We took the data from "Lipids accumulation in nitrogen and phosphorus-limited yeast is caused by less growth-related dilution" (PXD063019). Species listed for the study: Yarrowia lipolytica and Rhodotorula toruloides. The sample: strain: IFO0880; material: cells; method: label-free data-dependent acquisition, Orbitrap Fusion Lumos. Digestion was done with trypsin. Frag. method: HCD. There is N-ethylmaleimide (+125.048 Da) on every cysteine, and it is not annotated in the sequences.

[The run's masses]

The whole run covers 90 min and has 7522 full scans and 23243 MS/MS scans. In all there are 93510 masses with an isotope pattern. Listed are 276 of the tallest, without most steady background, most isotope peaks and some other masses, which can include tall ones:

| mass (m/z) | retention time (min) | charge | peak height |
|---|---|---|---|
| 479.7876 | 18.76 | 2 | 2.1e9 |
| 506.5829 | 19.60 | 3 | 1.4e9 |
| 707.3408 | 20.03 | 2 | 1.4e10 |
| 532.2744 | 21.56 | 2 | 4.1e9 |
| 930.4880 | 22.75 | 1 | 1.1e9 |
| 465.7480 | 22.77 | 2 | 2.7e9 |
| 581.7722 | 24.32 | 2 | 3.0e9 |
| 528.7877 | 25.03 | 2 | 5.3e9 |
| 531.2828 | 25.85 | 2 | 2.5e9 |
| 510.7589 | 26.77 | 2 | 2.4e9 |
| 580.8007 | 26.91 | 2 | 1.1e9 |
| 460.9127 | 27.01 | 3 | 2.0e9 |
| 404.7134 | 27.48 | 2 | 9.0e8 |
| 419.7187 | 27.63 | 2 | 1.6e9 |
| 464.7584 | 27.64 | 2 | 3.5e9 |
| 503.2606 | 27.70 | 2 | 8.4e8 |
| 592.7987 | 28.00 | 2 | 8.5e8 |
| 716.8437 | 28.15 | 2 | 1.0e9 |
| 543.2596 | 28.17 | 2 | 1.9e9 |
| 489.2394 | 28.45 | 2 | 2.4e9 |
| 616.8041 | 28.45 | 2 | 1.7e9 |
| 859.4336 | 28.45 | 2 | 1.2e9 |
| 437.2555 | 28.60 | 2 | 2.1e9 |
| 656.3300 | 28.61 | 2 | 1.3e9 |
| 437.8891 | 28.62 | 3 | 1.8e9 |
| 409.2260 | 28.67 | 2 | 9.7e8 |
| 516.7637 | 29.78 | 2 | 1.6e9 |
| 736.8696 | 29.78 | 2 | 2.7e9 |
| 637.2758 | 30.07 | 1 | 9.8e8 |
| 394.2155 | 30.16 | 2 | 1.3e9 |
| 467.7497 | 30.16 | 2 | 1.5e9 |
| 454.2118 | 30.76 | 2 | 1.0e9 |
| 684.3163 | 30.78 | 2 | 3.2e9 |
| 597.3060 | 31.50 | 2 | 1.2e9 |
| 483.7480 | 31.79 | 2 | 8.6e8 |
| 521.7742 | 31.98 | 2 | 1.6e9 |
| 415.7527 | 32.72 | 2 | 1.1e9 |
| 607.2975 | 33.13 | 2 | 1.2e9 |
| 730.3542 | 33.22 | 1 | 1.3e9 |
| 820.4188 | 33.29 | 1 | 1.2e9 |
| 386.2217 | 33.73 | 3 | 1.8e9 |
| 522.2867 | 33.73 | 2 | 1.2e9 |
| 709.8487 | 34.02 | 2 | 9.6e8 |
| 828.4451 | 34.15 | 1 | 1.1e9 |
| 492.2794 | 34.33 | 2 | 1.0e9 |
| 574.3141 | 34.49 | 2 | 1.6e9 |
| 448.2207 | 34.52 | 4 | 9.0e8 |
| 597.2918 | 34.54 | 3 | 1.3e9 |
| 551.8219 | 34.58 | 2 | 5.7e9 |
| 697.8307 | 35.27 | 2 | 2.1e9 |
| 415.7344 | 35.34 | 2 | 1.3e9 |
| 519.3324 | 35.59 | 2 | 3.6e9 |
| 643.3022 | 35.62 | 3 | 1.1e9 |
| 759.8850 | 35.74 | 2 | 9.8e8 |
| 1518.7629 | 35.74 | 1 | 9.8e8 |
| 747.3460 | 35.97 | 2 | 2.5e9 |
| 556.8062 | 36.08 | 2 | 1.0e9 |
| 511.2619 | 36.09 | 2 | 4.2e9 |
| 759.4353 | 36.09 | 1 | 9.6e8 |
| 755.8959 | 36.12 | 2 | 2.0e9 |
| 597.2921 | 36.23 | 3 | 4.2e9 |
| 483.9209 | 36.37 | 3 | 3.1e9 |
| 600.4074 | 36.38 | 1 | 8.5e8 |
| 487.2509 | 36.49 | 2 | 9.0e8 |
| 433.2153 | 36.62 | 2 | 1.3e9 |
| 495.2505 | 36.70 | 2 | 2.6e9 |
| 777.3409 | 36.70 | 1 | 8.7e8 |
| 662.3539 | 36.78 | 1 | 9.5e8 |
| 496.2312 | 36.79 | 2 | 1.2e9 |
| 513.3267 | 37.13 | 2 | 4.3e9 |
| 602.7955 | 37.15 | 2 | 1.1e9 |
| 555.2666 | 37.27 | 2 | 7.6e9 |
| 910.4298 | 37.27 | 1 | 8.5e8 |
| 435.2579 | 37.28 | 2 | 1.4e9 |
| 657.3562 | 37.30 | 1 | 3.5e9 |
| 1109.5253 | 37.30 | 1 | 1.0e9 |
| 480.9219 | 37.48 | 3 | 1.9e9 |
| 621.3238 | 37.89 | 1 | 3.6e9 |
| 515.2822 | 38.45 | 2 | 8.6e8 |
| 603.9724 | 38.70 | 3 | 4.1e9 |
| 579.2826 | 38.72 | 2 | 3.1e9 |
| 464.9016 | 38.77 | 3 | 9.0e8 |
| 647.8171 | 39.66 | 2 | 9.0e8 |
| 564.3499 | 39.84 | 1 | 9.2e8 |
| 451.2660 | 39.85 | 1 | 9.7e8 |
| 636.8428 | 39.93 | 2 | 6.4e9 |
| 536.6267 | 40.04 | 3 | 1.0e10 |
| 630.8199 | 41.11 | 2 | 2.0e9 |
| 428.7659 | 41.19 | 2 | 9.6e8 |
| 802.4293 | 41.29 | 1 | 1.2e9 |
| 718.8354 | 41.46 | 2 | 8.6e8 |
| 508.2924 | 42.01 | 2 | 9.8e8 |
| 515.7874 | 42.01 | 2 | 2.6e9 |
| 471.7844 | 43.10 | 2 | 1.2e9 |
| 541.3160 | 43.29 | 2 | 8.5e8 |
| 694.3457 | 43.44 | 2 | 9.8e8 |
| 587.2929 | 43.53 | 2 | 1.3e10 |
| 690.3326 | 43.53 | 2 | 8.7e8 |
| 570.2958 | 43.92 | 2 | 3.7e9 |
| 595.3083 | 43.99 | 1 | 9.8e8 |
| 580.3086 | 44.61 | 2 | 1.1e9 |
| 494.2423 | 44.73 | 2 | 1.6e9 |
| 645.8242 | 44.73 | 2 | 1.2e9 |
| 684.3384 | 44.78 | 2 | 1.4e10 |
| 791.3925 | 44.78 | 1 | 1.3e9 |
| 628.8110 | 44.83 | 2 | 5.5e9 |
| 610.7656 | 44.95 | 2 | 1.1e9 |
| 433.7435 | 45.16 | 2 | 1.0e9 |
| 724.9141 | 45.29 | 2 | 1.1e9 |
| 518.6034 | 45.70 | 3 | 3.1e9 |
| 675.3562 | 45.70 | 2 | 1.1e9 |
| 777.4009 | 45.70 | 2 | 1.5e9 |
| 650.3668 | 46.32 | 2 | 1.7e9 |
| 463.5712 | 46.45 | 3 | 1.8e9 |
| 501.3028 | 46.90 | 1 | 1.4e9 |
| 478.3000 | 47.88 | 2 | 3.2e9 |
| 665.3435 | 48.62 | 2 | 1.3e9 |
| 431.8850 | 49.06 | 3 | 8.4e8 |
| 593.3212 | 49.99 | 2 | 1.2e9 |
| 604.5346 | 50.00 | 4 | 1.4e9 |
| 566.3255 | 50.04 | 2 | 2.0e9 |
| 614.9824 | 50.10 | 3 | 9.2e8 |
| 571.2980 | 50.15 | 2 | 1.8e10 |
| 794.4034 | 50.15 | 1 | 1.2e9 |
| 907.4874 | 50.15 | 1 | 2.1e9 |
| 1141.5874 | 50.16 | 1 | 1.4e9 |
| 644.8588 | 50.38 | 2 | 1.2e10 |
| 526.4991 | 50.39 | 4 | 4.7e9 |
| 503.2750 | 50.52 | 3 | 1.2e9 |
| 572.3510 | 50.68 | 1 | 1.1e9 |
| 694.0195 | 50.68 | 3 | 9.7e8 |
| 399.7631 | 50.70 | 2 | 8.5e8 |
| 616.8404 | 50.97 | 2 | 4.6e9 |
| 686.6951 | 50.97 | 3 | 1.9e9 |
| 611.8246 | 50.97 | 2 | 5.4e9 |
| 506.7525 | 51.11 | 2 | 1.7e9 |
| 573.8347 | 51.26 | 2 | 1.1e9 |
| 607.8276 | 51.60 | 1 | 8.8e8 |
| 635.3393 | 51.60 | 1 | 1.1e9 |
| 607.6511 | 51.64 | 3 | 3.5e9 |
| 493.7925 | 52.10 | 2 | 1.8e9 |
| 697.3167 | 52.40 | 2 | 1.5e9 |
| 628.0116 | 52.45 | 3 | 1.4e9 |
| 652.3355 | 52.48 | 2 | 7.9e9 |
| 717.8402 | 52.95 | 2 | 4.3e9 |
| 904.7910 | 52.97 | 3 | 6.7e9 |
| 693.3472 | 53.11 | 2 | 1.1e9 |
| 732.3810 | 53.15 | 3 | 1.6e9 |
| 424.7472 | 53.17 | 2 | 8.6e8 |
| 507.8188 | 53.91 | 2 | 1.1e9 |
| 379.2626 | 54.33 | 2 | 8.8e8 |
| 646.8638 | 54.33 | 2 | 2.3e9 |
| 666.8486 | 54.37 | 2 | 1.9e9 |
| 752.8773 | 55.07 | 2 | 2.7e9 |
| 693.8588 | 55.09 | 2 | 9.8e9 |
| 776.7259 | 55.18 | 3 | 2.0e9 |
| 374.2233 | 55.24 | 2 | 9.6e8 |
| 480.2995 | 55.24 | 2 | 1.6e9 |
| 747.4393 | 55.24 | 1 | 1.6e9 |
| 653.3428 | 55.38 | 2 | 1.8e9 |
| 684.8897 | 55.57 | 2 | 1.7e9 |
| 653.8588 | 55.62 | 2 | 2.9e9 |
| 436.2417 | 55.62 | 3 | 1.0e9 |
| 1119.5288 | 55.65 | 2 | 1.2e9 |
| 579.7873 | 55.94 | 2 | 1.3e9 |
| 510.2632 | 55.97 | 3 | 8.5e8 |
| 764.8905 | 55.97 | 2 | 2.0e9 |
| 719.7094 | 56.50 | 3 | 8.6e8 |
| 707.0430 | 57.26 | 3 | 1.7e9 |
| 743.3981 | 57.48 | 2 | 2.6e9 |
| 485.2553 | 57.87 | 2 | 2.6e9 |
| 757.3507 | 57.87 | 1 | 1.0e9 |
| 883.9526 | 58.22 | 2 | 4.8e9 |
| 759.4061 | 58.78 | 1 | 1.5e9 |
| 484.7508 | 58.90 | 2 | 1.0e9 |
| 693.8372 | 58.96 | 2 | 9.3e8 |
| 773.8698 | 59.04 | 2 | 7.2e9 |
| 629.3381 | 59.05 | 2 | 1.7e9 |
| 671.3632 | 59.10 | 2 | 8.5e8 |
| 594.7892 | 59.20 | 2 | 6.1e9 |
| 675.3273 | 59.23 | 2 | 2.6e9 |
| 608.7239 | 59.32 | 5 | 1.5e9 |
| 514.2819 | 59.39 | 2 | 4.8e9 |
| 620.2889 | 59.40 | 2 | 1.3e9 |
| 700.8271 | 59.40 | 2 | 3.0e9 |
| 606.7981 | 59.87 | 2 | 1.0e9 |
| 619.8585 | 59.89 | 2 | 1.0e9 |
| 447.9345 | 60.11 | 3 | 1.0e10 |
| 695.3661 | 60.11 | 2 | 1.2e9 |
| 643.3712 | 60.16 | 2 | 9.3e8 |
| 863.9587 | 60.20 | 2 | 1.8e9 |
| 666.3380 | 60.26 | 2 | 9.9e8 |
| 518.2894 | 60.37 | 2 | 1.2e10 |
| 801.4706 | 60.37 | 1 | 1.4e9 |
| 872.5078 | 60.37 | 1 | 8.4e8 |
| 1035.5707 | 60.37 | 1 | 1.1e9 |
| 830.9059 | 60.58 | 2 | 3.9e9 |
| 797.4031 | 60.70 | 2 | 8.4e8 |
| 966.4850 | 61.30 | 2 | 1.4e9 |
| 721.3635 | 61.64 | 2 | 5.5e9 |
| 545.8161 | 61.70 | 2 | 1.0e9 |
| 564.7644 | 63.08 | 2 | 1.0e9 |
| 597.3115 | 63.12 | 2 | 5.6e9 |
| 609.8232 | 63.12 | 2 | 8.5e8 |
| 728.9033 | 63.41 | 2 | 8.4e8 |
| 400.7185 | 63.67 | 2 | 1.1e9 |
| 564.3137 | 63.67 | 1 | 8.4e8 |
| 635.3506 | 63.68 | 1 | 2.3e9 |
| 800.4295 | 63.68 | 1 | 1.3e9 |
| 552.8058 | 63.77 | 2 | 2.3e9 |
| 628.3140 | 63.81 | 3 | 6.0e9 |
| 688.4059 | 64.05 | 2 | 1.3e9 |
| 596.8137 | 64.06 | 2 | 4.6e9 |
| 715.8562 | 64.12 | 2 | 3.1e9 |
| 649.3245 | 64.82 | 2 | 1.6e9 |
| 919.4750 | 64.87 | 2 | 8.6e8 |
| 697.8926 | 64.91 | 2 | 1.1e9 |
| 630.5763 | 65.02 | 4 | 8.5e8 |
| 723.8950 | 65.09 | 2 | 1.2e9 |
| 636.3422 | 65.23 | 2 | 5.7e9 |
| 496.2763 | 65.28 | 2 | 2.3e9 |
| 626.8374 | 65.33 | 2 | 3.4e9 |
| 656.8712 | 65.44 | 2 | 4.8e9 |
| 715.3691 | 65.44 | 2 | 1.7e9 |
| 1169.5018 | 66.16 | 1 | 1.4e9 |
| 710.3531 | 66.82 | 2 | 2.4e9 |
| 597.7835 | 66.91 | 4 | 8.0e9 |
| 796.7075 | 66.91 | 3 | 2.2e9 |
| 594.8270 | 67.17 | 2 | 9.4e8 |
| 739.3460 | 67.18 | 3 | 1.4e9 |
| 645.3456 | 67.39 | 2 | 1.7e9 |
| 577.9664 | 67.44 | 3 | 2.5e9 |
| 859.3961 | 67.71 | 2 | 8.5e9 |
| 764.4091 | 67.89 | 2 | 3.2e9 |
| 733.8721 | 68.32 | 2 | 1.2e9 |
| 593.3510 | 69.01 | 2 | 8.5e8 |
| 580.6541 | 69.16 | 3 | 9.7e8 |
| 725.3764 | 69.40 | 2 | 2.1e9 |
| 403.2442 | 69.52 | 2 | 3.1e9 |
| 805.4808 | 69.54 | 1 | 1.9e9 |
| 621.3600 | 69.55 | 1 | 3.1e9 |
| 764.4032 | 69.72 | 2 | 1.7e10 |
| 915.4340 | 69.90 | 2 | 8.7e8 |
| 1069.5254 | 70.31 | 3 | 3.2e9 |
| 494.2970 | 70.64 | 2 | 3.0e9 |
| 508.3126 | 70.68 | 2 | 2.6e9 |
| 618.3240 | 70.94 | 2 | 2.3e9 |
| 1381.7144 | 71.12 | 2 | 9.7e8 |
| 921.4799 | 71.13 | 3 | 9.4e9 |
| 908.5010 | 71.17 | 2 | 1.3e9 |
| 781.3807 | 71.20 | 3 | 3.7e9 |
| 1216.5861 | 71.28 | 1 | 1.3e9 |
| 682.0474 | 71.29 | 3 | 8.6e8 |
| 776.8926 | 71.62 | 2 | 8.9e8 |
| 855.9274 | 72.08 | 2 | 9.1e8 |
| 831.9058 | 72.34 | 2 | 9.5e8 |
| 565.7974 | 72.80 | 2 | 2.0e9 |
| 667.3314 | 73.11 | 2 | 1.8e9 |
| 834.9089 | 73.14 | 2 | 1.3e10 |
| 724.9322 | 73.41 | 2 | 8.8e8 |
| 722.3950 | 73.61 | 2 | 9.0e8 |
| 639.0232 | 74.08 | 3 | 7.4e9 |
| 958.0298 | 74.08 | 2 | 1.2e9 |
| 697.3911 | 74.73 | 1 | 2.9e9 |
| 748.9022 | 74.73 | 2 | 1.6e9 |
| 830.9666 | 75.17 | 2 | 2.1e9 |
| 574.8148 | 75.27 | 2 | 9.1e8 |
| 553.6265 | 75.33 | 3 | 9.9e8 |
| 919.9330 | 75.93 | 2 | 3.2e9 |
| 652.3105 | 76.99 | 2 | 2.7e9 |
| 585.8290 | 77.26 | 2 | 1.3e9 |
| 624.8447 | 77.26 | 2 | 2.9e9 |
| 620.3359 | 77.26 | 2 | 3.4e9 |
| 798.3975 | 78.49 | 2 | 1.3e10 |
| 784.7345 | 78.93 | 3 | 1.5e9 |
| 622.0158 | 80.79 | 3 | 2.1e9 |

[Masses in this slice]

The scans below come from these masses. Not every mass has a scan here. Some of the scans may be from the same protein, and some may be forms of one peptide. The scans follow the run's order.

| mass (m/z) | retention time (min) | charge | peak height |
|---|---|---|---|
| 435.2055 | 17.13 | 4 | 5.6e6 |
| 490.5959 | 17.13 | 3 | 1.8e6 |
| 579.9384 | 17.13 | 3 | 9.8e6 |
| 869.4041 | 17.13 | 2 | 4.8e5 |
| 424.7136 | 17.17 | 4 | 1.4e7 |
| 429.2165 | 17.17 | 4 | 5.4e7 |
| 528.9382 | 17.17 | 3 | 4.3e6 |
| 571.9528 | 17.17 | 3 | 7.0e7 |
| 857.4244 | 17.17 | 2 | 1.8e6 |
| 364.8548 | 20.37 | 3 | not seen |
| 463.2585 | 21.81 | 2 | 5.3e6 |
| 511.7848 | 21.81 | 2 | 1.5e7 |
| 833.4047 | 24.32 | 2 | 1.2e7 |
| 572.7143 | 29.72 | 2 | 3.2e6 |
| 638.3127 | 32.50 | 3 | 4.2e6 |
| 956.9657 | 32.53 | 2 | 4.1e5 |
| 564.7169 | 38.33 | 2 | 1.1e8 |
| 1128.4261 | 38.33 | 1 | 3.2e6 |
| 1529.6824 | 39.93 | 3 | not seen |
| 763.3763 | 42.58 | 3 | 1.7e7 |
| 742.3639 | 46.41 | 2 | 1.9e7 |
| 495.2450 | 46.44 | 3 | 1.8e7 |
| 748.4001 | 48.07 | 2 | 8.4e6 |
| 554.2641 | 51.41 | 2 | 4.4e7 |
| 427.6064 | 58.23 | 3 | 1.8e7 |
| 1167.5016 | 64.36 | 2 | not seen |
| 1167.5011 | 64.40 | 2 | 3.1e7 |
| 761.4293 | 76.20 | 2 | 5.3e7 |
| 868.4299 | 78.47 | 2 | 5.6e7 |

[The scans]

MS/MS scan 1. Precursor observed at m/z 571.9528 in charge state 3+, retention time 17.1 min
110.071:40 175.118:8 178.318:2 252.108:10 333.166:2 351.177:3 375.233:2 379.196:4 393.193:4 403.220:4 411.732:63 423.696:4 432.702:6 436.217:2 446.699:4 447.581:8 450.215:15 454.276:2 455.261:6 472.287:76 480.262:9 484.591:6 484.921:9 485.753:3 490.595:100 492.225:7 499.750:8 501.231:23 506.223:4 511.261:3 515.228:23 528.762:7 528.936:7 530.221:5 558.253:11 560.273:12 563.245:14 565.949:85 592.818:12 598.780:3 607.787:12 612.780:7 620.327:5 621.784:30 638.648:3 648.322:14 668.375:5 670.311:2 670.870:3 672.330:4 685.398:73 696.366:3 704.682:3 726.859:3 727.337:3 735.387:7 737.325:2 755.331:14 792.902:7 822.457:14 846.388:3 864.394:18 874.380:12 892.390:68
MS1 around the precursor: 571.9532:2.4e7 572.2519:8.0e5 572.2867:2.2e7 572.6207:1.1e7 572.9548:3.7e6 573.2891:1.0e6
Top candidate: EDERPQHHNVPLSR
Assignment confidence: almost certain, 99%
Competing matches: none
Source protein: Protein HGH1 homolog (FGENESH: predicted gene_2.451, A0A0K3CE18)
Peak assignments: 110.071 is Imm-H, 175.118 is y1, 252.108 is internal-HN, 351.177 is internal-HNV, 375.233 is y3, 403.220 is y7-17^2, 411.732 is y7^2, 446.699 is b7^2, 447.581 is y11^3, 454.276 is y4-18, 455.261 is y4-17, 472.287 is y4, 480.262 is y8^2, 490.595 is y12^3, 506.223 is b8-18^2, 511.261 is internal-ERPQ, 515.228 is b8^2, 528.936 is y13^3, 530.221 is b4, 563.245 is b9-18^2, 565.949 is prec-18^3, 592.818 is y10^2, 612.780 is b10-18^2, 621.784 is b10^2, 668.375 is y6-17, 670.311 is b11^2, 670.870 is y11^2, 685.398 is y6, 727.337 is a6, 735.387 is y12^2, 737.325 is b6-18, 755.331 is b6, 792.902 is y13^2, 822.457 is y7, 864.394 is a7, 874.380 is b7-18, 892.390 is b7

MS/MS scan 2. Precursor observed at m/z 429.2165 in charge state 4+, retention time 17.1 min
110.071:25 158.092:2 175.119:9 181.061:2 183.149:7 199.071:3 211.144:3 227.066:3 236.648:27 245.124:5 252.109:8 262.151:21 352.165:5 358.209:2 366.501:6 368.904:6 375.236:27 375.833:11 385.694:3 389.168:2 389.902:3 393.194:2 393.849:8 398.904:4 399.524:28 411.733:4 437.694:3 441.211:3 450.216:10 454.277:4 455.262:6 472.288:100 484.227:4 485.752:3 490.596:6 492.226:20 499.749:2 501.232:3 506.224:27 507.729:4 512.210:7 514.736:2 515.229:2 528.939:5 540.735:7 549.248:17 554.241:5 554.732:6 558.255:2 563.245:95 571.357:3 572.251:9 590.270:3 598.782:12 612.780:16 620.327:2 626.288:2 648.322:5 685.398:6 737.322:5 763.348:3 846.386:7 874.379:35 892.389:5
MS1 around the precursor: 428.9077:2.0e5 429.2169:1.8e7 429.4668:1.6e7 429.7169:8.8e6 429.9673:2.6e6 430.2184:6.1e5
Same neutral mass as scan 1, at another charge and at about the same time. Recurring here: scan 1's b8^2, y1, y3, y4, y6, y7^2, y12^3 and y13^3.
Top candidate: EDERPQHHNVPLSR
Assignment confidence: almost certain, 99%
Competing matches: none
Source protein: Protein HGH1 homolog (FGENESH: predicted gene_2.451, A0A0K3CE18)
Peak assignments: 110.071 is Imm-H, 158.092 is y1-17, 175.119 is y1, 183.149 is internal-PL-28, 211.144 is internal-PL, 227.066 is b2-18, 236.648 is y4^2, 245.124 is y2-17, 252.109 is internal-HN, 262.151 is y2, 358.209 is y3-17, 375.236 is y3, 389.168 is internal-HHN, 411.733 is y7^2, 437.694 is b7-18^2, 454.277 is y4-18, 455.262 is y4-17, 472.288 is y4, 490.596 is y12^3, 506.224 is b8-18^2, 512.210 is b4-18, 515.229 is b8^2, 528.939 is y13^3, 563.245 is b9-18^2, 571.357 is y5, 572.251 is b9^2, 612.780 is b10-18^2, 685.398 is y6, 737.322 is b6-18, 874.379 is b7-18, 892.389 is b7

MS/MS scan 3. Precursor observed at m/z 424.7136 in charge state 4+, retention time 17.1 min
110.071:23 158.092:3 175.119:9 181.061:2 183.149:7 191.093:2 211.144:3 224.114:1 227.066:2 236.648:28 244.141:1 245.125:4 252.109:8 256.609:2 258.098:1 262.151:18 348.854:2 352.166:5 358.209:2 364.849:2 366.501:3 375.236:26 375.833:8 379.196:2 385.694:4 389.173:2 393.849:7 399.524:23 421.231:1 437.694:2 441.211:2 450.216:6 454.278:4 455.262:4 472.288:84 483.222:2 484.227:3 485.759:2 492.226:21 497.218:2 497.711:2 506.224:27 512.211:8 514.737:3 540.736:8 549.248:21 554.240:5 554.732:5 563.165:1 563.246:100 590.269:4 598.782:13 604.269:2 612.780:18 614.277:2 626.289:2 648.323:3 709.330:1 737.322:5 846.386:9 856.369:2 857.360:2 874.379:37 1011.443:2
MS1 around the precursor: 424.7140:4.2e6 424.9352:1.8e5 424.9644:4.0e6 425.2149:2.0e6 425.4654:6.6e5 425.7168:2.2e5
Compared with scan 1, the neutral mass is about 18.01 Da lighter. Shared peaks include that scan's y1, y3 and y4. Shifted by that mass, divided by the ion's charge: scan 1's b4 to 512.211, b6 to 737.322, b7 to 874.379, b7^2 to 437.694, b8^2 to 506.224.
Top candidate: [-18.0106]-EDERPQHHNVPLSR
Assignment confidence: more likely than not, 75%
Competing matches: none
Source protein: Protein HGH1 homolog (FGENESH: predicted gene_2.451, A0A0K3CE18), if the peptide is right
Peak assignments: 110.071 is Imm-H, 158.092 is y1-17, 175.119 is y1, 183.149 is internal-PL-28, 211.144 is internal-PL, 224.114 is internal-HN-28, 227.066 is b2, 236.648 is y4^2, 244.141 is y2-18, 245.125 is y2-17, 252.109 is internal-HN, 256.609 is b4^2, 262.151 is y2, 358.209 is y3-17, 375.236 is y3, 375.833 is b9^3, 437.694 is b7^2, 441.211 is b11^3, 454.278 is y4-18, 455.262 is y4-17, 472.288 is y4, 497.218 is b8-18^2, 497.711 is b8-17^2, 506.224 is b8^2, 512.211 is b4, 554.240 is b9-18^2, 554.732 is b9-17^2, 563.246 is b9^2, 604.269 is b10-17^2, 612.780 is b10^2, 614.277 is internal-PQHHN, 709.330 is b12-17^2, 737.322 is b6, 846.386 is a7, 856.369 is b7-18, 857.360 is b7-17, 874.379 is b7, 1011.443 is b8

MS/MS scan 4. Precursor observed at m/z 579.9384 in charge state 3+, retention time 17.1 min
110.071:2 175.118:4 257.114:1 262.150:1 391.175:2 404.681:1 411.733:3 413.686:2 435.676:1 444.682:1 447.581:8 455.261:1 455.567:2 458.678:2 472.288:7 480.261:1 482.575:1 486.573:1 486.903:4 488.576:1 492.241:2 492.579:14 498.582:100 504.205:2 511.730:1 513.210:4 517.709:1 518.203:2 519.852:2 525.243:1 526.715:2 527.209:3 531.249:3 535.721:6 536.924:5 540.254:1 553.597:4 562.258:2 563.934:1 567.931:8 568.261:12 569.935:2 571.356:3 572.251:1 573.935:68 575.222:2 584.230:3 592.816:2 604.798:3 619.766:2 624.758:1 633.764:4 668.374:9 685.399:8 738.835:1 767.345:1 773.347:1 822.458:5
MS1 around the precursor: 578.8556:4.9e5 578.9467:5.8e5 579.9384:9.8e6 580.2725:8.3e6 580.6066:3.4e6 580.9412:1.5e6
Compared with scan 2, the neutral mass is about 23.96 Da heavier. The peaks in common include that scan's y1, y2, y4, y5, y6 and y7^2. Shifted by that mass, divided by the ion's charge: that scan's b8^2 to 527.209, b9^2 to 584.230.
Top candidate: EDERPQHHNVPLSR, carrying an aluminium ion in place of three protons (+23.958 Da) at an undetermined site
Assignment confidence: highly likely, 90%
Competing matches: none
Source protein: Protein HGH1 homolog (FGENESH: predicted gene_2.451, A0A0K3CE18)
Peak assignments: 110.071 is Imm-H, 175.118 is y1, 262.150 is y2, 411.733 is y7^2, 447.581 is y11^3, 455.261 is y4-17, 458.678 is b7^2, 472.288 is y4, 480.261 is y8^2, 518.203 is b8-18^2, 527.209 is b8^2, 571.356 is y5, 573.935 is prec-18^3, 575.222 is b9-18^2, 584.230 is b9^2, 592.816 is y10^2, 624.758 is b10-18^2, 633.764 is b10^2, 668.374 is y6-17, 685.399 is y6, 738.835 is b12^2, 773.347 is b13-18^2, 822.458 is y7

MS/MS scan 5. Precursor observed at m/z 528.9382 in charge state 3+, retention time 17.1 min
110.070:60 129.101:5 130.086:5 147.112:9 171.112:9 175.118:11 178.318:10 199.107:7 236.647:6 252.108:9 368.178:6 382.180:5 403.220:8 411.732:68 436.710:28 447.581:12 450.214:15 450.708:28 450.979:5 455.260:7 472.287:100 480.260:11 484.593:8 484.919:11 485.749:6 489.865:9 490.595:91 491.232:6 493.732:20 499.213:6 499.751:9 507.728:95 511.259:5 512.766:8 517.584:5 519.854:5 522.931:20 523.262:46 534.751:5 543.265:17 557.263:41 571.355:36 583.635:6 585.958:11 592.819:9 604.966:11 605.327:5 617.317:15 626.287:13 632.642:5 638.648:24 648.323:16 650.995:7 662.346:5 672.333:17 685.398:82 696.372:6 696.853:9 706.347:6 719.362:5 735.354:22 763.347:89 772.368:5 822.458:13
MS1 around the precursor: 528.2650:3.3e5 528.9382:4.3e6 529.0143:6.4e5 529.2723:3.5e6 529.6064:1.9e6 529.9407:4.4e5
Compared with scan 1, the neutral mass is about 129.04 Da lighter. The two peak together, so the shorter may have broken off the longer in the ion source. Shared peaks include scan 1's y4, y6, y7, y7^2, y8^2, y10^2, y11^3 and y12^3. Moved by the same mass, divided by the ion's charge: that scan's b6 to 626.287 (b5 here), b7 to 763.347 (b6 here), b7^2 to 382.180 (b6^2 here), b8^2 to 450.708 (b7^2 here), b10^2 to 557.263 (b9^2 here).
Top candidate: DERPQHHNVPLSR
Assignment confidence: almost certain, 99%
Competing matches: none
Source protein: Protein HGH1 homolog (FGENESH: predicted gene_2.451, A0A0K3CE18)
Peak assignments: 110.070 is Imm-H, 175.118 is y1, 236.647 is y4^2, 252.108 is internal-HN, 382.180 is b6^2, 403.220 is y7-17^2, 411.732 is y7^2, 447.581 is y11^3, 450.708 is b7^2, 455.260 is y4-17, 472.287 is y4, 480.260 is y8^2, 490.595 is y12^3, 499.213 is b8-17^2, 507.728 is b8^2, 511.259 is internal-ERPQ, 522.931 is prec-18^3, 523.262 is prec-17^3, 557.263 is b9^2, 571.355 is y5, 592.819 is y10^2, 626.287 is b5, 685.398 is y6, 735.354 is a6, 763.347 is b6, 822.458 is y7

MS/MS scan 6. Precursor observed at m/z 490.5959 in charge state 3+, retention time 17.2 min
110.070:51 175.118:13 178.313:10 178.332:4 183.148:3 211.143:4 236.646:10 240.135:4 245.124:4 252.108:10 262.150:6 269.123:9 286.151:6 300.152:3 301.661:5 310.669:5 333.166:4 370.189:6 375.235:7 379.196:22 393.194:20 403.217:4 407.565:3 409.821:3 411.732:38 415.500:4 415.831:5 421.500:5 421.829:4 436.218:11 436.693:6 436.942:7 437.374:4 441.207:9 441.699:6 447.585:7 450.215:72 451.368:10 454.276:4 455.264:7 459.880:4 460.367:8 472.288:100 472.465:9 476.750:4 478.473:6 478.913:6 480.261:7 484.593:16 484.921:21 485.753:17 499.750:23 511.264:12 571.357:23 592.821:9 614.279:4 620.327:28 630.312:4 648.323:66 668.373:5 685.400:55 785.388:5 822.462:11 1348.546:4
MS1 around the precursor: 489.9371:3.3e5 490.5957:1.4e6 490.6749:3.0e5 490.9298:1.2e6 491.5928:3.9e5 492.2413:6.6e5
Compared with scan 5, the neutral mass is about 115.03 Da lighter. Shared peaks include that scan's y4^2, y5, y6, y7, y7^2, y8^2, y10^2 and y11^3. Moved by the same mass, divided by the ion's charge: scan 5's b5 to 511.264 (b4 here), b6 to 648.323 (b5 here), b7^2 to 393.194 (b6^2 here), b8^2 to 450.215 (b7^2 here), b9^2 to 499.750 (b8^2 here).
Top candidate: ERPQHHNVPLSR
Assignment confidence: almost certain, 99%
Competing matches: none
Source protein: Protein HGH1 homolog (FGENESH: predicted gene_2.451, A0A0K3CE18)
Peak assignments: 110.070 is Imm-H, 175.118 is y1, 183.148 is internal-PL-28, 211.143 is internal-PL, 236.646 is y4^2, 245.124 is y2-17, 252.108 is internal-HN, 262.150 is y2, 269.123 is b2-17, 286.151 is b2, 375.235 is y3, 393.194 is b6^2, 403.217 is y7-17^2, 411.732 is y7^2, 441.207 is b7-18^2, 441.699 is b7-17^2, 447.585 is y11^3, 450.215 is b7^2, 454.276 is y4-18, 455.264 is y4-17, 472.288 is y4, 480.261 is y8^2, 484.593 is prec-18^3, 484.921 is prec-17^3, 499.750 is b8^2, 511.264 is b4, 571.357 is y5, 592.821 is y10^2, 614.279 is internal-PQHHN, 620.327 is a5, 630.312 is b5-18, 648.323 is b5, 668.373 is y6-17, 685.400 is y6, 785.388 is b6, 822.462 is y7

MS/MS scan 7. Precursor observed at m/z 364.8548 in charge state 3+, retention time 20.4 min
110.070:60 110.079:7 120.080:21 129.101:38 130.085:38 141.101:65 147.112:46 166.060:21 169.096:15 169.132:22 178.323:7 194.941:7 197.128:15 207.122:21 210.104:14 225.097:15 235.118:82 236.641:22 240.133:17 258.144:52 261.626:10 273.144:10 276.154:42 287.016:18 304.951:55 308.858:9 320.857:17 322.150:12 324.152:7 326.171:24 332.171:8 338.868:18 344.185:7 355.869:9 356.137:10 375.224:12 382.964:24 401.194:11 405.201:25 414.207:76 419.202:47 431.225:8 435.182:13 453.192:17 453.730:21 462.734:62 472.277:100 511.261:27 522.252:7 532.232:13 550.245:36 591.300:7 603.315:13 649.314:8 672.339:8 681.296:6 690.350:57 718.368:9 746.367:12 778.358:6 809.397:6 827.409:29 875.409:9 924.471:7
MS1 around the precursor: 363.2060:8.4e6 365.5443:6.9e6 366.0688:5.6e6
Top candidate: APPHSMPVEK
Assignment confidence: almost certain, 99%
Competing matches: none
Source protein: 4Fe-4S ferredoxin-type domain-containing protein (AAT19DRAFT_15973, A0A2T0A5H5)
Peak assignments: 110.070 is Imm-H, 129.101 is y1-18, 130.085 is y1-17, 141.101 is a2, 147.112 is y1, 169.096 is b2, 169.132 is internal-PV-28, 197.128 is internal-PV, 207.122 is internal-PH-28, 225.097 is internal-HS, 235.118 is internal-PH, 236.641 is y4^2, 258.144 is y2-18, 276.154 is y2, 322.150 is internal-PHS, 326.171 is internal-PVE, 332.171 is internal-PPH, 356.137 is internal-HSM, 375.224 is y3, 405.201 is y7-18^2, 414.207 is y7^2, 419.202 is internal-PPHS, 453.192 is internal-PHSM, 453.730 is y8-18^2, 462.734 is y8^2, 472.277 is y4, 511.261 is y9^2, 550.245 is internal-PPHSM, 603.315 is y5, 649.314 is internal-PHSMPV, 672.339 is y6-18, 690.350 is y6, 809.397 is y7-18, 827.409 is y7, 924.471 is y8

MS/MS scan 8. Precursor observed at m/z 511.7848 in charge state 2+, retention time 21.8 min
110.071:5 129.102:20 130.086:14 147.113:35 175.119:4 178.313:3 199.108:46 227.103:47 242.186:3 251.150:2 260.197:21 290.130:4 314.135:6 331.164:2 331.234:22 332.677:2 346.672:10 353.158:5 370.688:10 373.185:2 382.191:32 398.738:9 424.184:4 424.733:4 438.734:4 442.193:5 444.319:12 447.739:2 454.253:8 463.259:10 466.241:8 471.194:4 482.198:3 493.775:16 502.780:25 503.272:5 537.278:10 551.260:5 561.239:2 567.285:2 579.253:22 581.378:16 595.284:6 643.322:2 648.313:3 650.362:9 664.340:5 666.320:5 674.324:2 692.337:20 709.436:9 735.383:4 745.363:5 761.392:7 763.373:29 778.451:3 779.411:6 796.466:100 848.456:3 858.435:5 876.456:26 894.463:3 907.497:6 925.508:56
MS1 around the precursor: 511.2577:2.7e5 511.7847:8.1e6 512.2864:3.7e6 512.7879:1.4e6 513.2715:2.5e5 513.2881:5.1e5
Top candidate: PESQHIALK
Assignment confidence: almost certain, 99%
Competing matches: none
Source protein: RHTO0S01e06172g1_1 (RHTO0S_01e06172g, A0A061ADX9)
Peak assignments: 110.071 is Imm-H, 129.102 is y1-18, 130.086 is y1-17, 147.113 is y1, 199.108 is a2, 227.103 is b2, 242.186 is y2-18, 251.150 is internal-HI, 260.197 is y2, 290.130 is b5^2, 314.135 is b3, 331.234 is y3, 346.672 is b6^2, 353.158 is internal-SQH, 373.185 is b7-18^2, 382.191 is b7^2, 398.738 is y7^2, 424.184 is b4-18, 438.734 is b8^2, 442.193 is b4, 444.319 is y4, 454.253 is y8-18^2, 463.259 is y8^2, 466.241 is internal-SQHI, 482.198 is internal-ESQH, 502.780 is prec-18^2, 503.272 is prec-17^2, 551.260 is a5, 561.239 is b5-18, 579.253 is b5, 581.378 is y5, 664.340 is a6, 674.324 is b6-18, 692.337 is b6, 709.436 is y6, 735.383 is a7, 745.363 is b7-18, 763.373 is b7, 778.451 is y7-18, 796.466 is y7, 876.456 is b8, 907.497 is y8-18, 925.508 is y8

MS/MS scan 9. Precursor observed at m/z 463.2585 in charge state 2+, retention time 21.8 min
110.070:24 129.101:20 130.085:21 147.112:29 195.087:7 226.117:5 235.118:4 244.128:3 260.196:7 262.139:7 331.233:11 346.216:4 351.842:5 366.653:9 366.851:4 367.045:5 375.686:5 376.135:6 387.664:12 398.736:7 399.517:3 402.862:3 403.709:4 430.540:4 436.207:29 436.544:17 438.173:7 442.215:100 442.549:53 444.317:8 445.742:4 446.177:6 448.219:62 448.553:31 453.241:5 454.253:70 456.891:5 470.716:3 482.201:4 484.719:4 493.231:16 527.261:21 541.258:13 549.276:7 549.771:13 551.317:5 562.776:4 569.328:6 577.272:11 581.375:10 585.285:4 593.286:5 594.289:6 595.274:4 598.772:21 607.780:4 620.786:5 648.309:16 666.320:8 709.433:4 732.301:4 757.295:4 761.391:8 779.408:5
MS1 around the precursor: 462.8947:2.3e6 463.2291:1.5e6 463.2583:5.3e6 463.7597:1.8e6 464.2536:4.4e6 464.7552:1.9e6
Against scan 8, the neutral mass is about 97.05 Da lighter. The two peak together, so the shorter may have broken off the longer in the ion source. Recurring here: scan 8's y1, y2, y3, y4, y5, y6 and y7^2. Shifted by that mass: scan 8's b5 to 482.201 (b4 here), b7 to 666.320 (b6 here), b8 to 779.408 (b7 here).
Top candidate: ESQHIALK
Assignment confidence: almost certain, 99%
Competing matches: none
Source protein: RHTO0S01e06172g1_1 (RHTO0S_01e06172g, A0A061ADX9)
Peak assignments: 110.070 is Imm-H, 129.101 is y1-18, 130.085 is y1-17, 147.112 is y1, 260.196 is y2, 331.233 is y3, 398.736 is y7^2, 444.317 is y4, 454.253 is prec-18^2, 482.201 is b4, 577.272 is b5-18, 581.375 is y5, 648.309 is b6-18, 666.320 is b6, 709.433 is y6, 761.391 is b7-18, 779.408 is b7

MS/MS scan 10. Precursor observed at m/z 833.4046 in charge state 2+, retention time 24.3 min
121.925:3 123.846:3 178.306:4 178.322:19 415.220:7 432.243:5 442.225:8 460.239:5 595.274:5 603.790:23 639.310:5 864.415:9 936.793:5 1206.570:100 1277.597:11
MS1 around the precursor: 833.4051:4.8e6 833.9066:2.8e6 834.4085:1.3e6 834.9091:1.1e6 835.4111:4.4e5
Top candidate: TSSLAPSSAGSSAQGTTR
Assignment confidence: about even, 60%
Competing matches: none
Source protein: BY PROTMAP: gi|472585976|gb|EMS23518.1| NADPH:quinone reductase Zn-dependent oxidoreductase [Rhodosporidium toruloides NP11] gi|647395625|emb|CDR37196.1| RHTO0S02e11848g1_1 [Rhodosporidium toruloides] (FGENESH: predicted gene_5.171, A0A0K3CDY3), if the peptide is right
Peak assignments: 432.243 is a5, 442.225 is b5-18, 460.239 is b5, 595.274 is y13-17^2, 603.790 is y13^2, 639.310 is y14^2, 864.415 is y9, 1206.570 is y13, 1277.597 is y14

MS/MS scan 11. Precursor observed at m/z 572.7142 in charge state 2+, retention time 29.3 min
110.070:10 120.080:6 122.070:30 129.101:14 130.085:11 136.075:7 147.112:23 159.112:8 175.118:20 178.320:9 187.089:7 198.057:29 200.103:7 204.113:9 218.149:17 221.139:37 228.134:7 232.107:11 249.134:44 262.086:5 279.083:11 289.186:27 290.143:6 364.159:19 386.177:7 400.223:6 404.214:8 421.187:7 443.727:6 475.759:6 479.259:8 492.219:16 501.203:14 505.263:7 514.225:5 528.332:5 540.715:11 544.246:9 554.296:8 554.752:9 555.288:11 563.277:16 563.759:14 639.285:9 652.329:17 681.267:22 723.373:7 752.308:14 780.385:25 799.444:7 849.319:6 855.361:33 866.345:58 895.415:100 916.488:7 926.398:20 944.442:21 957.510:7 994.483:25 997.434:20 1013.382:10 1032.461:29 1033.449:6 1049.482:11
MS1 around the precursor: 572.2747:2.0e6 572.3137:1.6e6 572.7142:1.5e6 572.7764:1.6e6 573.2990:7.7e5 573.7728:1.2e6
Top candidate: MM[+15.9949]NAYCDR
Assignment confidence: highly likely, 85%
Competing matches: M[+15.9949]MNAYCDR (less likely, 15%)
Source protein: RHTO0S01e06172g1_1 (RHTO0S_01e06172g, A0A061ADX9)
Peak assignments (top candidate): 136.075 is Imm-Y, 175.118 is y1, 279.083 is b2, 290.143 is y2, 540.715 is prec-64^2, 681.267 is y4, 752.308 is y5, 849.319 is y6-17, 866.345 is y6, 1013.382 is y7

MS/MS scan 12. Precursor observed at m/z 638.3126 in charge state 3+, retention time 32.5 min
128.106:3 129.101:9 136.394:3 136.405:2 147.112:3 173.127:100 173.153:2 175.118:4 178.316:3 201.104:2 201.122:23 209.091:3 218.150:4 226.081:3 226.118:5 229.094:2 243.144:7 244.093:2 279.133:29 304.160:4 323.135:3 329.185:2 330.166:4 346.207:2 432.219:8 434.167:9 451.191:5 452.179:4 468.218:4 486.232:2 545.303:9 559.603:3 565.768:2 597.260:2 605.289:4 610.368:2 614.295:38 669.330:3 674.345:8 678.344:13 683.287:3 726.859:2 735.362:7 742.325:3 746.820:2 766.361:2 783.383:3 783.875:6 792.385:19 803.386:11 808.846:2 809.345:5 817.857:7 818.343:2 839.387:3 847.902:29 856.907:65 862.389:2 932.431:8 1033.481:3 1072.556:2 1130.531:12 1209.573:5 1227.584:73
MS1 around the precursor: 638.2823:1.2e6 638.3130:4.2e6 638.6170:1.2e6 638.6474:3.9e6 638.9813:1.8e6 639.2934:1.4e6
Top candidate: SIENNKPPTEEELQER
Assignment confidence: almost certain, 99%
Competing matches: none
Source protein: Proteophosphoglycan ppg4 (FGENESH: predicted gene_2.508, A0A0K3C9B8)
Peak assignments: 173.127 is a2, 175.118 is y1, 201.122 is b2, 226.081 is internal-EN-18, 229.094 is internal-NN, 243.144 is internal-NK, 244.093 is internal-EN, 304.160 is y2, 330.166 is b3, 432.219 is y3, 486.232 is internal-ENNK, 545.303 is y4, 565.768 is y9^2, 605.289 is y10-18^2, 614.295 is y10^2, 674.345 is y5, 678.344 is y11^2, 683.287 is internal-PPTEEE, 735.362 is y12^2, 783.383 is y13-18^2, 783.875 is y13-17^2, 792.385 is y13^2, 803.386 is y6, 847.902 is y14-18^2, 856.907 is y14^2, 932.431 is y7, 1033.481 is y8, 1130.531 is y9, 1209.573 is y10-18, 1227.584 is y10

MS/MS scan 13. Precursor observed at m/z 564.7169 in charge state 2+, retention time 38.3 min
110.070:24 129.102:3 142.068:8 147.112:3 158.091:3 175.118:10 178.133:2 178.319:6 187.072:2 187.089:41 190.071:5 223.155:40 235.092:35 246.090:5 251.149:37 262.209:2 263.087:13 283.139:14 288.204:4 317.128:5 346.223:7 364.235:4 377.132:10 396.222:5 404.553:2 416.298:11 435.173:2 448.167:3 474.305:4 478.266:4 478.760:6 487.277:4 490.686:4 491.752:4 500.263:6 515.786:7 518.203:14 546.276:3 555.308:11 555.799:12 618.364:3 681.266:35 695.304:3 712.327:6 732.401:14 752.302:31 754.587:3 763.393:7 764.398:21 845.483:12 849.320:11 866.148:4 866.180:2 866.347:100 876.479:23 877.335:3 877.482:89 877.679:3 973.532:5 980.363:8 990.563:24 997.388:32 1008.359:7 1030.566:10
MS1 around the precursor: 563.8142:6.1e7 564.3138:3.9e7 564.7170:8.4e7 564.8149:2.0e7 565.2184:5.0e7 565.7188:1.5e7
Relative to scan 11, this peptide measures about 15.99 Da lighter. The peaks in common include that scan's y1, y4, y5 and y6. Moved by the same mass: scan 11's b2 to 263.087, y7 to 997.388.
Top candidate: MMNAYCDR
Assignment confidence: almost certain, 99%
Competing matches: none
Source protein: RHTO0S01e06172g1_1 (RHTO0S_01e06172g, A0A061ADX9)
Peak assignments: 158.091 is y1-17, 175.118 is y1, 235.092 is a2, 263.087 is b2, 317.128 is internal-MNA, 377.132 is b3, 448.167 is b4, 490.686 is y7-17^2, 518.203 is y3, 681.266 is y4, 752.302 is y5, 849.320 is y6-17, 866.347 is y6, 980.363 is y7-17, 997.388 is y7
Apparently also in the isolation window: HILSSDVISR/2 at m/z 563.81, with 251.149 is b2, 364.235 is b3, 474.305 is y4, 763.393 is y7, 876.479 is y8

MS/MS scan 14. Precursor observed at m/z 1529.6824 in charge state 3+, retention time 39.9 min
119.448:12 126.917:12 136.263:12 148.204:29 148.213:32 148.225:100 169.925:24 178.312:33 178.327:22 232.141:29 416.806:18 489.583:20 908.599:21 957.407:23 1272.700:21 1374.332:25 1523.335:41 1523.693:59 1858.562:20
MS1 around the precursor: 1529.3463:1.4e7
Top candidate: no peptide assigned

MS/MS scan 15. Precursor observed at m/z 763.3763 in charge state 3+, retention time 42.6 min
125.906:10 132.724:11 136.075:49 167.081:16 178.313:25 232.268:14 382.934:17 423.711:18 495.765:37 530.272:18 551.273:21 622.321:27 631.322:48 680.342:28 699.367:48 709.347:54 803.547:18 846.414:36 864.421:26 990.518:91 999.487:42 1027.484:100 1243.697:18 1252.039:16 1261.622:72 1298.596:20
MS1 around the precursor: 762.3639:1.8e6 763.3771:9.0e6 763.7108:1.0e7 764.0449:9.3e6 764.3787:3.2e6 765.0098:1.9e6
Top candidate: RYSSVSPSYPSSPALSATSSTR
Assignment confidence: highly likely, 90%
Competing matches: none
Source protein: BY PROTMAP: gi|472585976|gb|EMS23518.1| NADPH:quinone reductase Zn-dependent oxidoreductase [Rhodosporidium toruloides NP11] gi|647395625|emb|CDR37196.1| RHTO0S02e11848g1_1 [Rhodosporidium toruloides] (FGENESH: predicted gene_5.171, A0A0K3CDY3)
Peak assignments: 136.075 is Imm-Y, 423.711 is b8-18^2, 495.765 is y10^2, 530.272 is y11-18^2, 551.273 is y5, 622.321 is y6, 631.322 is y13^2, 680.342 is b6, 709.347 is y7, 846.414 is b8-18, 864.421 is b8, 990.518 is y10, 999.487 is a9, 1027.484 is b9, 1261.622 is y13, 1298.596 is b12

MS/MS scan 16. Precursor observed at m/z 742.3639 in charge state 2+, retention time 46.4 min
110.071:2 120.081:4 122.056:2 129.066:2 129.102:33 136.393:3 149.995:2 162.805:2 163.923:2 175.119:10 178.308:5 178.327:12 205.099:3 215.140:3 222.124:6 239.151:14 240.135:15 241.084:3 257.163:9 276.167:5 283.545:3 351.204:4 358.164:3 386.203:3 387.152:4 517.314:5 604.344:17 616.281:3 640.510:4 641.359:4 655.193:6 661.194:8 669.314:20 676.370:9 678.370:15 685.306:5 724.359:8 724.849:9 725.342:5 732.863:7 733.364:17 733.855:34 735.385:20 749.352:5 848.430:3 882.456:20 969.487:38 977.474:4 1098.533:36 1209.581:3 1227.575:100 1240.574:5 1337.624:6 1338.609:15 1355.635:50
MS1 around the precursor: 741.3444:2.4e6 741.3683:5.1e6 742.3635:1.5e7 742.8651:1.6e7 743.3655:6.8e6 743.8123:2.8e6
Top candidate: KQEESFMSQLTR
Assignment confidence: almost certain, 99%
Competing matches: none
Source protein: Proteophosphoglycan ppg4 (FGENESH: predicted gene_2.508, A0A0K3C9B8)
Peak assignments: 120.081 is Imm-F, 175.119 is y1, 215.140 is internal-LT, 239.151 is b2-18, 240.135 is b2-17, 257.163 is b2, 276.167 is y2, 386.203 is b3, 387.152 is internal-QEE, 517.314 is y4, 604.344 is y5, 669.314 is y11-18^2, 733.364 is prec-18^2, 733.855 is prec-17^2, 735.385 is y6, 749.352 is b6, 882.456 is y7, 969.487 is y8, 1098.533 is y9, 1227.575 is y10, 1337.624 is y11-18, 1338.609 is y11-17, 1355.635 is y11

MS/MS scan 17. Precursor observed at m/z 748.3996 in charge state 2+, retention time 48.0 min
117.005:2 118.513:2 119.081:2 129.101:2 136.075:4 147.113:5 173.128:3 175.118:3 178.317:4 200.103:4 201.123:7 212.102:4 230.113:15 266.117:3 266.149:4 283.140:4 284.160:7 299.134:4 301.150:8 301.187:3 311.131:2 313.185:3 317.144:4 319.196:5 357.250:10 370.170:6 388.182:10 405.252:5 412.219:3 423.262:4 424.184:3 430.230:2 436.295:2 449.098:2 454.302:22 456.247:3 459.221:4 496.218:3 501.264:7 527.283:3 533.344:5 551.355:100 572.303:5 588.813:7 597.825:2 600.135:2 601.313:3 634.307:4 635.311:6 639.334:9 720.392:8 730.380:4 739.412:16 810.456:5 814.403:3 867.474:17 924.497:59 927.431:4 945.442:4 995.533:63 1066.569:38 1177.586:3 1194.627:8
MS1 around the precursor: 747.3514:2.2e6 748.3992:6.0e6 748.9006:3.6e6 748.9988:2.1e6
Top candidate: LSTQAAGGAGMPPPLK
Assignment confidence: almost certain, 99%
Competing matches: none
Source protein: CAIB/BAIF family enzyme (AAT19DRAFT_9923, A0A2T0A1B5)
Peak assignments: 129.101 is y1-18, 147.113 is y1, 173.128 is a2, 200.103 is internal-QA, 201.123 is b2, 212.102 is internal-TQ-18, 230.113 is internal-TQ, 283.140 is internal-TQA-18, 284.160 is b3-18, 299.134 is internal-STQ-18, 301.150 is internal-TQA, 317.144 is internal-STQ, 357.250 is y3, 388.182 is internal-STQA, 405.252 is internal-PPPL, 412.219 is b4-18, 430.230 is b4, 436.295 is y4-18, 454.302 is y4, 501.264 is b5, 551.355 is y5, 572.303 is b6, 639.334 is y14-18^2, 739.412 is y7, 810.456 is y8, 814.403 is b10, 867.474 is y9, 924.497 is y10, 927.431 is b11-18, 945.442 is b11, 995.533 is y11, 1066.569 is y12, 1194.627 is y13

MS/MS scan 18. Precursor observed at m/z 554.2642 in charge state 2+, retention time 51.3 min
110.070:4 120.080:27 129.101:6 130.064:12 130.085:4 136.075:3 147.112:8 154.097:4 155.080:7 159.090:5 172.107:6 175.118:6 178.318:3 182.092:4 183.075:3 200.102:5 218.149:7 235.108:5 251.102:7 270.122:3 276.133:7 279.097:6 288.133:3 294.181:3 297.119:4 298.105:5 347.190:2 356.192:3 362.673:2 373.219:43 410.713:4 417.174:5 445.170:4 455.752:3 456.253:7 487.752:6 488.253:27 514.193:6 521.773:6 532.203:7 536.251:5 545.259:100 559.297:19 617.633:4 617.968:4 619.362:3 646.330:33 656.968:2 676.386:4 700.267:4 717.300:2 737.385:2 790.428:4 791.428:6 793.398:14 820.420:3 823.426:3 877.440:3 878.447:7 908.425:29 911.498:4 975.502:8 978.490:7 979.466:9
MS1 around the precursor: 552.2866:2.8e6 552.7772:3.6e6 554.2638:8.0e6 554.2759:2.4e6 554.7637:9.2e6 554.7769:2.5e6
Top candidate: QADFSWPTR
Assignment confidence: almost certain, 99%
Competing matches: none
Source protein: aminodeoxychorismate synthase (AAT19DRAFT_13669, A0A2T0AC74)
Peak assignments: 120.080 is Imm-F, 159.090 is Imm-W, 172.107 is a2, 175.118 is y1, 182.092 is b2-18, 183.075 is b2-17, 200.102 is b2, 235.108 is internal-FS, 297.119 is b3-18, 298.105 is b3-17, 356.192 is y3-17, 373.219 is y3, 445.170 is b4-17, 532.203 is b5-17, 545.259 is prec-18^2, 559.297 is y4, 646.330 is y5, 717.300 is b6-18, 793.398 is y6, 908.425 is y7, 979.466 is y8

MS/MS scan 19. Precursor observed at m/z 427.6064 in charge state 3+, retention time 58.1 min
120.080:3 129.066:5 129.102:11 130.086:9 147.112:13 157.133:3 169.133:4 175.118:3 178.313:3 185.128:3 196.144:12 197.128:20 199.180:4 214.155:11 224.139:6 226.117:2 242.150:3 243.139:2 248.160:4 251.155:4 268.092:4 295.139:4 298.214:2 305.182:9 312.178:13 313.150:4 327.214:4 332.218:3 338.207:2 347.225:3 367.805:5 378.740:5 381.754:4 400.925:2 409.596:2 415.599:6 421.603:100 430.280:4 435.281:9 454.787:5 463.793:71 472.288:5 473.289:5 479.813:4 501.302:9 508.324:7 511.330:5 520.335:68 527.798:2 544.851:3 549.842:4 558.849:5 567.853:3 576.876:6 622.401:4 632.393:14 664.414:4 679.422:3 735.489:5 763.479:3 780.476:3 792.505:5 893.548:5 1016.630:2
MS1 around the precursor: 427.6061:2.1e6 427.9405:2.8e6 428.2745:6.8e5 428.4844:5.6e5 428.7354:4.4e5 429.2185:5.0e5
Top candidate: QILGLRVPVGTK
Assignment confidence: almost certain, 99%
Competing matches: none
Source protein: Protein HGH1 homolog (FGENESH: predicted gene_2.451, A0A0K3CE18)
Peak assignments: 129.102 is y1-18, 130.086 is y1-17, 147.112 is y1, 169.133 is internal-VP-28, 197.128 is internal-VP, 214.155 is a2, 224.139 is b2-18, 242.150 is b2, 248.160 is y2, 251.155 is y5^2, 305.182 is y3, 327.214 is internal-GLR, 332.218 is b6-18^2, 338.207 is b3-17, 347.225 is y10^3, 378.740 is y7^2, 381.754 is b7-18^2, 421.603 is prec-18^3, 430.280 is b8-18^2, 435.281 is y8^2, 454.787 is y9-18^2, 463.793 is y9^2, 479.813 is b9-18^2, 501.302 is y5, 508.324 is b10-18^2, 511.330 is y10-18^2, 520.335 is y10^2, 558.849 is b11-18^2, 567.853 is b11^2, 576.876 is y11^2, 664.414 is b6-17, 763.479 is b7-17, 1016.630 is b10-17

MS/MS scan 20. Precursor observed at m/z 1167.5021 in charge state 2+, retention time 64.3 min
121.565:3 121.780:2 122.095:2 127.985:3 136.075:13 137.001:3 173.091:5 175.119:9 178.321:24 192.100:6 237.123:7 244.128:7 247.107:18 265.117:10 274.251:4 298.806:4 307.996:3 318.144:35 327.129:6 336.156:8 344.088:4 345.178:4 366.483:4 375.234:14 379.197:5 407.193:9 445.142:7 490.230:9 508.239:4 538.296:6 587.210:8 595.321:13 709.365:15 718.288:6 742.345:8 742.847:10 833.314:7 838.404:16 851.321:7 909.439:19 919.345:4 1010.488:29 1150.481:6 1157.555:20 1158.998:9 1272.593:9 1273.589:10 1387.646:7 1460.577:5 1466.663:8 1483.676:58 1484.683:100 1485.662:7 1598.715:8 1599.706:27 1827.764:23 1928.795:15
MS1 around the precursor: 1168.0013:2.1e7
Top candidate: YTAATCDPNDFTAENGYSLR
Assignment confidence: almost certain, 99%
Competing matches: none
Source protein: Chitin synthase (FGENESH: predicted gene_6.420, A0A0K3CGD5)
Peak assignments: 136.075 is Imm-Y, 173.091 is internal-TA, 175.119 is y1, 237.123 is a2, 244.128 is internal-TAA, 247.107 is b2-18, 265.117 is b2, 318.144 is b3-18, 327.129 is internal-DPN, 336.156 is b3, 344.088 is internal-CD, 345.178 is internal-TAAT, 375.234 is y3, 379.197 is a4, 407.193 is b4, 490.230 is b5-18, 508.239 is b5, 538.296 is y4, 595.321 is y5, 709.365 is y6, 718.288 is b6-18, 742.345 is y13^2, 742.847 is y13^2 isotope, 833.314 is b7-18, 838.404 is y7, 851.321 is b7, 909.439 is y8, 1010.488 is y9, 1157.555 is y10, 1158.998 is prec-17^2, 1272.593 is y11, 1273.589 is y11 isotope, 1466.663 is y13-17, 1483.676 is y13, 1484.683 is y13 isotope, 1598.715 is y14

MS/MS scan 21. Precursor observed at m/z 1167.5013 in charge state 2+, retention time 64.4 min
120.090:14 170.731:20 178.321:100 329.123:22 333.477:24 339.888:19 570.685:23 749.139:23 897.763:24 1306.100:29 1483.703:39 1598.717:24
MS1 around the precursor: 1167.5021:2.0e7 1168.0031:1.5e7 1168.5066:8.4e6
Top candidate: YTAATCDPNDFTAENGYSLR
Assignment confidence: about even, 60%
Competing matches: none
Source protein: Chitin synthase (FGENESH: predicted gene_6.420, A0A0K3CGD5), if the peptide is right
Peak assignments: 1483.703 is y13, 1598.717 is y14

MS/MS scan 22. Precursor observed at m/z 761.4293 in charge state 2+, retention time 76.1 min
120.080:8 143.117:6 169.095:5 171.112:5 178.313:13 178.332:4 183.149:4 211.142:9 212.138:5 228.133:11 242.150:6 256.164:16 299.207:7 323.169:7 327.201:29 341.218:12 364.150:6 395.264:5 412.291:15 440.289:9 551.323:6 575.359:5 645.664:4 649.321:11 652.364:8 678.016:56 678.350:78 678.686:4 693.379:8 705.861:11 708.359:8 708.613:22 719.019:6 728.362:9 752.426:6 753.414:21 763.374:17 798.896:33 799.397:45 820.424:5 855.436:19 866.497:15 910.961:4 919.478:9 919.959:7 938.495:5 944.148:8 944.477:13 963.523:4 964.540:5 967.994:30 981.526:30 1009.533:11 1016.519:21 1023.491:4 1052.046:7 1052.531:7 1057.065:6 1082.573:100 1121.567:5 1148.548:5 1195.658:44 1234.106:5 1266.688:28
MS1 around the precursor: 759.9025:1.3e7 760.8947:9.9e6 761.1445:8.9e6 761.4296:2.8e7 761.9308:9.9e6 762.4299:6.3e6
Top candidate: VGVAITDLTTGLYAK
Assignment confidence: almost certain, 99%
Competing matches: none
Source protein: CAIB/BAIF family enzyme (AAT19DRAFT_9923, A0A2T0A1B5)
Peak assignments: 228.133 is internal-GVA, 256.164 is b3, 299.207 is a4, 327.201 is b4, 341.218 is internal-GVAI, 412.291 is a5, 440.289 is b5, 551.323 is y5, 652.364 is y6, 752.426 is prec-18^2, 753.414 is y7, 866.497 is y8, 963.523 is y9-18, 981.526 is y9, 1082.573 is y10, 1195.658 is y11, 1266.688 is y12

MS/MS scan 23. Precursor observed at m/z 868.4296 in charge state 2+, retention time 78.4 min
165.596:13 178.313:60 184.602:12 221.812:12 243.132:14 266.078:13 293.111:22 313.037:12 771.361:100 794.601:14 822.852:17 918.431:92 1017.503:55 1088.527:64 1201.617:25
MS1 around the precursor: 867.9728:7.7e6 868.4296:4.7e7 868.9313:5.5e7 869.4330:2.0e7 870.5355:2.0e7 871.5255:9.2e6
Top candidate: EYLELAVFPGSPEER
Assignment confidence: highly likely, 90%
Competing matches: none
Source protein: Proteophosphoglycan ppg4 (FGENESH: predicted gene_2.508, A0A0K3C9B8)
Peak assignments: 243.132 is internal-LE, 293.111 is b2, 771.361 is y7, 918.431 is y8, 1017.503 is y9, 1088.527 is y10, 1201.617 is y11

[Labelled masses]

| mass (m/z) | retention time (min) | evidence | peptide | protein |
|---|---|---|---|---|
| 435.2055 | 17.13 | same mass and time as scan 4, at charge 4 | EDERPQHHNVPLSR, carrying an aluminium ion in place of three protons (+23.958 Da) at an undetermined site | Protein HGH1 homolog (A0A0K3CE18) |
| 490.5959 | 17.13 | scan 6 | ERPQHHNVPLSR | Protein HGH1 homolog (A0A0K3CE18) |
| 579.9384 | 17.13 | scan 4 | EDERPQHHNVPLSR with an aluminium ion in place of three protons (+23.958 Da); the site is not settled | Protein HGH1 homolog (A0A0K3CE18) |
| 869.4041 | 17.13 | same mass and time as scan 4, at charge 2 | EDERPQHHNVPLSR with an aluminium ion in place of three protons (+23.958 Da) (unlocalised) | Protein HGH1 homolog (A0A0K3CE18) |
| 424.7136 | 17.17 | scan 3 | [-18.0106]-EDERPQHHNVPLSR (uncertain) | Protein HGH1 homolog (A0A0K3CE18), if the peptide is right |
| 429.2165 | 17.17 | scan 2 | EDERPQHHNVPLSR | Protein HGH1 homolog (A0A0K3CE18) |
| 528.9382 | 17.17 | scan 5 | DERPQHHNVPLSR | Protein HGH1 homolog (A0A0K3CE18) |
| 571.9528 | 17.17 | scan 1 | EDERPQHHNVPLSR | Protein HGH1 homolog (A0A0K3CE18) |
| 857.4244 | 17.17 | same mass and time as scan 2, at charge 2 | EDERPQHHNVPLSR | Protein HGH1 homolog (A0A0K3CE18) |
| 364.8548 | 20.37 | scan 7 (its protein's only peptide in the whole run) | APPHSMPVEK | 4Fe-4S ferredoxin-type domain-containing protein (A0A2T0A5H5) (rests on one peptide) |
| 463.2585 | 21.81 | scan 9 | ESQHIALK | RHTO0S01e06172g1_1 (A0A061ADX9) |
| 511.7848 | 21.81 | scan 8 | PESQHIALK | RHTO0S01e06172g1_1 (A0A061ADX9) |
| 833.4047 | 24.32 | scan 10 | TSSLAPSSAGSSAQGTTR (uncertain) | BY PROTMAP: gi|472585976|gb|EMS23518.1| NADPH:quinone reductase Zn-dependent oxidoreductase [Rhodosporidium toruloides NP11] gi|647395625|emb|CDR37196.1| RHTO0S02e11848g1_1 [Rhodosporidium toruloides] (A0A0K3CDY3), if the peptide is right |
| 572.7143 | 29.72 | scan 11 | MM[+15.9949]NAYCDR (site uncertain) | RHTO0S01e06172g1_1 (A0A061ADX9) |
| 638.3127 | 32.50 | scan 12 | SIENNKPPTEEELQER | Proteophosphoglycan ppg4 (A0A0K3C9B8) |
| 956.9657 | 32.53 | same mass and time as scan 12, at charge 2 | SIENNKPPTEEELQER | Proteophosphoglycan ppg4 (A0A0K3C9B8) |
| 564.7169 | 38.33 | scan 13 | MMNAYCDR | RHTO0S01e06172g1_1 (A0A061ADX9) |
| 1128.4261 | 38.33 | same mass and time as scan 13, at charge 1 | MMNAYCDR | RHTO0S01e06172g1_1 (A0A061ADX9) |
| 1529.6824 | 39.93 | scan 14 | not assigned | - |
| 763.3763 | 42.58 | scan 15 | RYSSVSPSYPSSPALSATSSTR | BY PROTMAP: gi|472585976|gb|EMS23518.1| NADPH:quinone reductase Zn-dependent oxidoreductase [Rhodosporidium toruloides NP11] gi|647395625|emb|CDR37196.1| RHTO0S02e11848g1_1 [Rhodosporidium toruloides] (A0A0K3CDY3) |
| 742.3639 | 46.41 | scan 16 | KQEESFMSQLTR | Proteophosphoglycan ppg4 (A0A0K3C9B8) |
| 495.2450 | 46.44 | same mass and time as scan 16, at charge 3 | KQEESFMSQLTR | Proteophosphoglycan ppg4 (A0A0K3C9B8) |
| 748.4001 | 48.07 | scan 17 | LSTQAAGGAGMPPPLK | CAIB/BAIF family enzyme (A0A2T0A1B5) |
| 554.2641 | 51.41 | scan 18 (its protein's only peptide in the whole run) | QADFSWPTR | aminodeoxychorismate synthase (A0A2T0AC74) (rests on one peptide) |
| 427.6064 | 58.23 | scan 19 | QILGLRVPVGTK | Protein HGH1 homolog (A0A0K3CE18) |
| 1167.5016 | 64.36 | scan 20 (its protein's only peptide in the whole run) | YTAATCDPNDFTAENGYSLR | Chitin synthase (A0A0K3CGD5) (rests on one peptide) |
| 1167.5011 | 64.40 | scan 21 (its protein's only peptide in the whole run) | YTAATCDPNDFTAENGYSLR (uncertain) | Chitin synthase (A0A0K3CGD5), if the peptide is right (rests on one peptide) |
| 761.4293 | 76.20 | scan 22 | VGVAITDLTTGLYAK | CAIB/BAIF family enzyme (A0A2T0A1B5) |
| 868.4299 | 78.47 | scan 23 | EYLELAVFPGSPEER | Proteophosphoglycan ppg4 (A0A0K3C9B8) |

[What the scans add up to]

- Scans 1, 2, 4, 5, 6 and 19: 4 peptides of Protein HGH1 homolog (FGENESH: predicted gene_2.451, A0A0K3CE18). These scans cover residues 126-137 and 420-433 of its 447 residues. Scan 3 may belong here too.
- Scans 8, 9, 11 and 13: 3 peptides of RHTO0S01e06172g1_1 (RHTO0S_01e06172g, A0A061ADX9). These scans cover residues 13-21 and 43-50 of its 102 residues.
- Scans 12, 16 and 23: 3 peptides of Proteophosphoglycan ppg4 (FGENESH: predicted gene_2.508, A0A0K3C9B8). These scans cover residues 84-99, 249-263 and 529-540 of its 624 residues.
- Scans 17 and 22: 2 peptides of CAIB/BAIF family enzyme (AAT19DRAFT_9923, A0A2T0A1B5). These scans cover residues 17-32 and 218-232 of its 450 residues.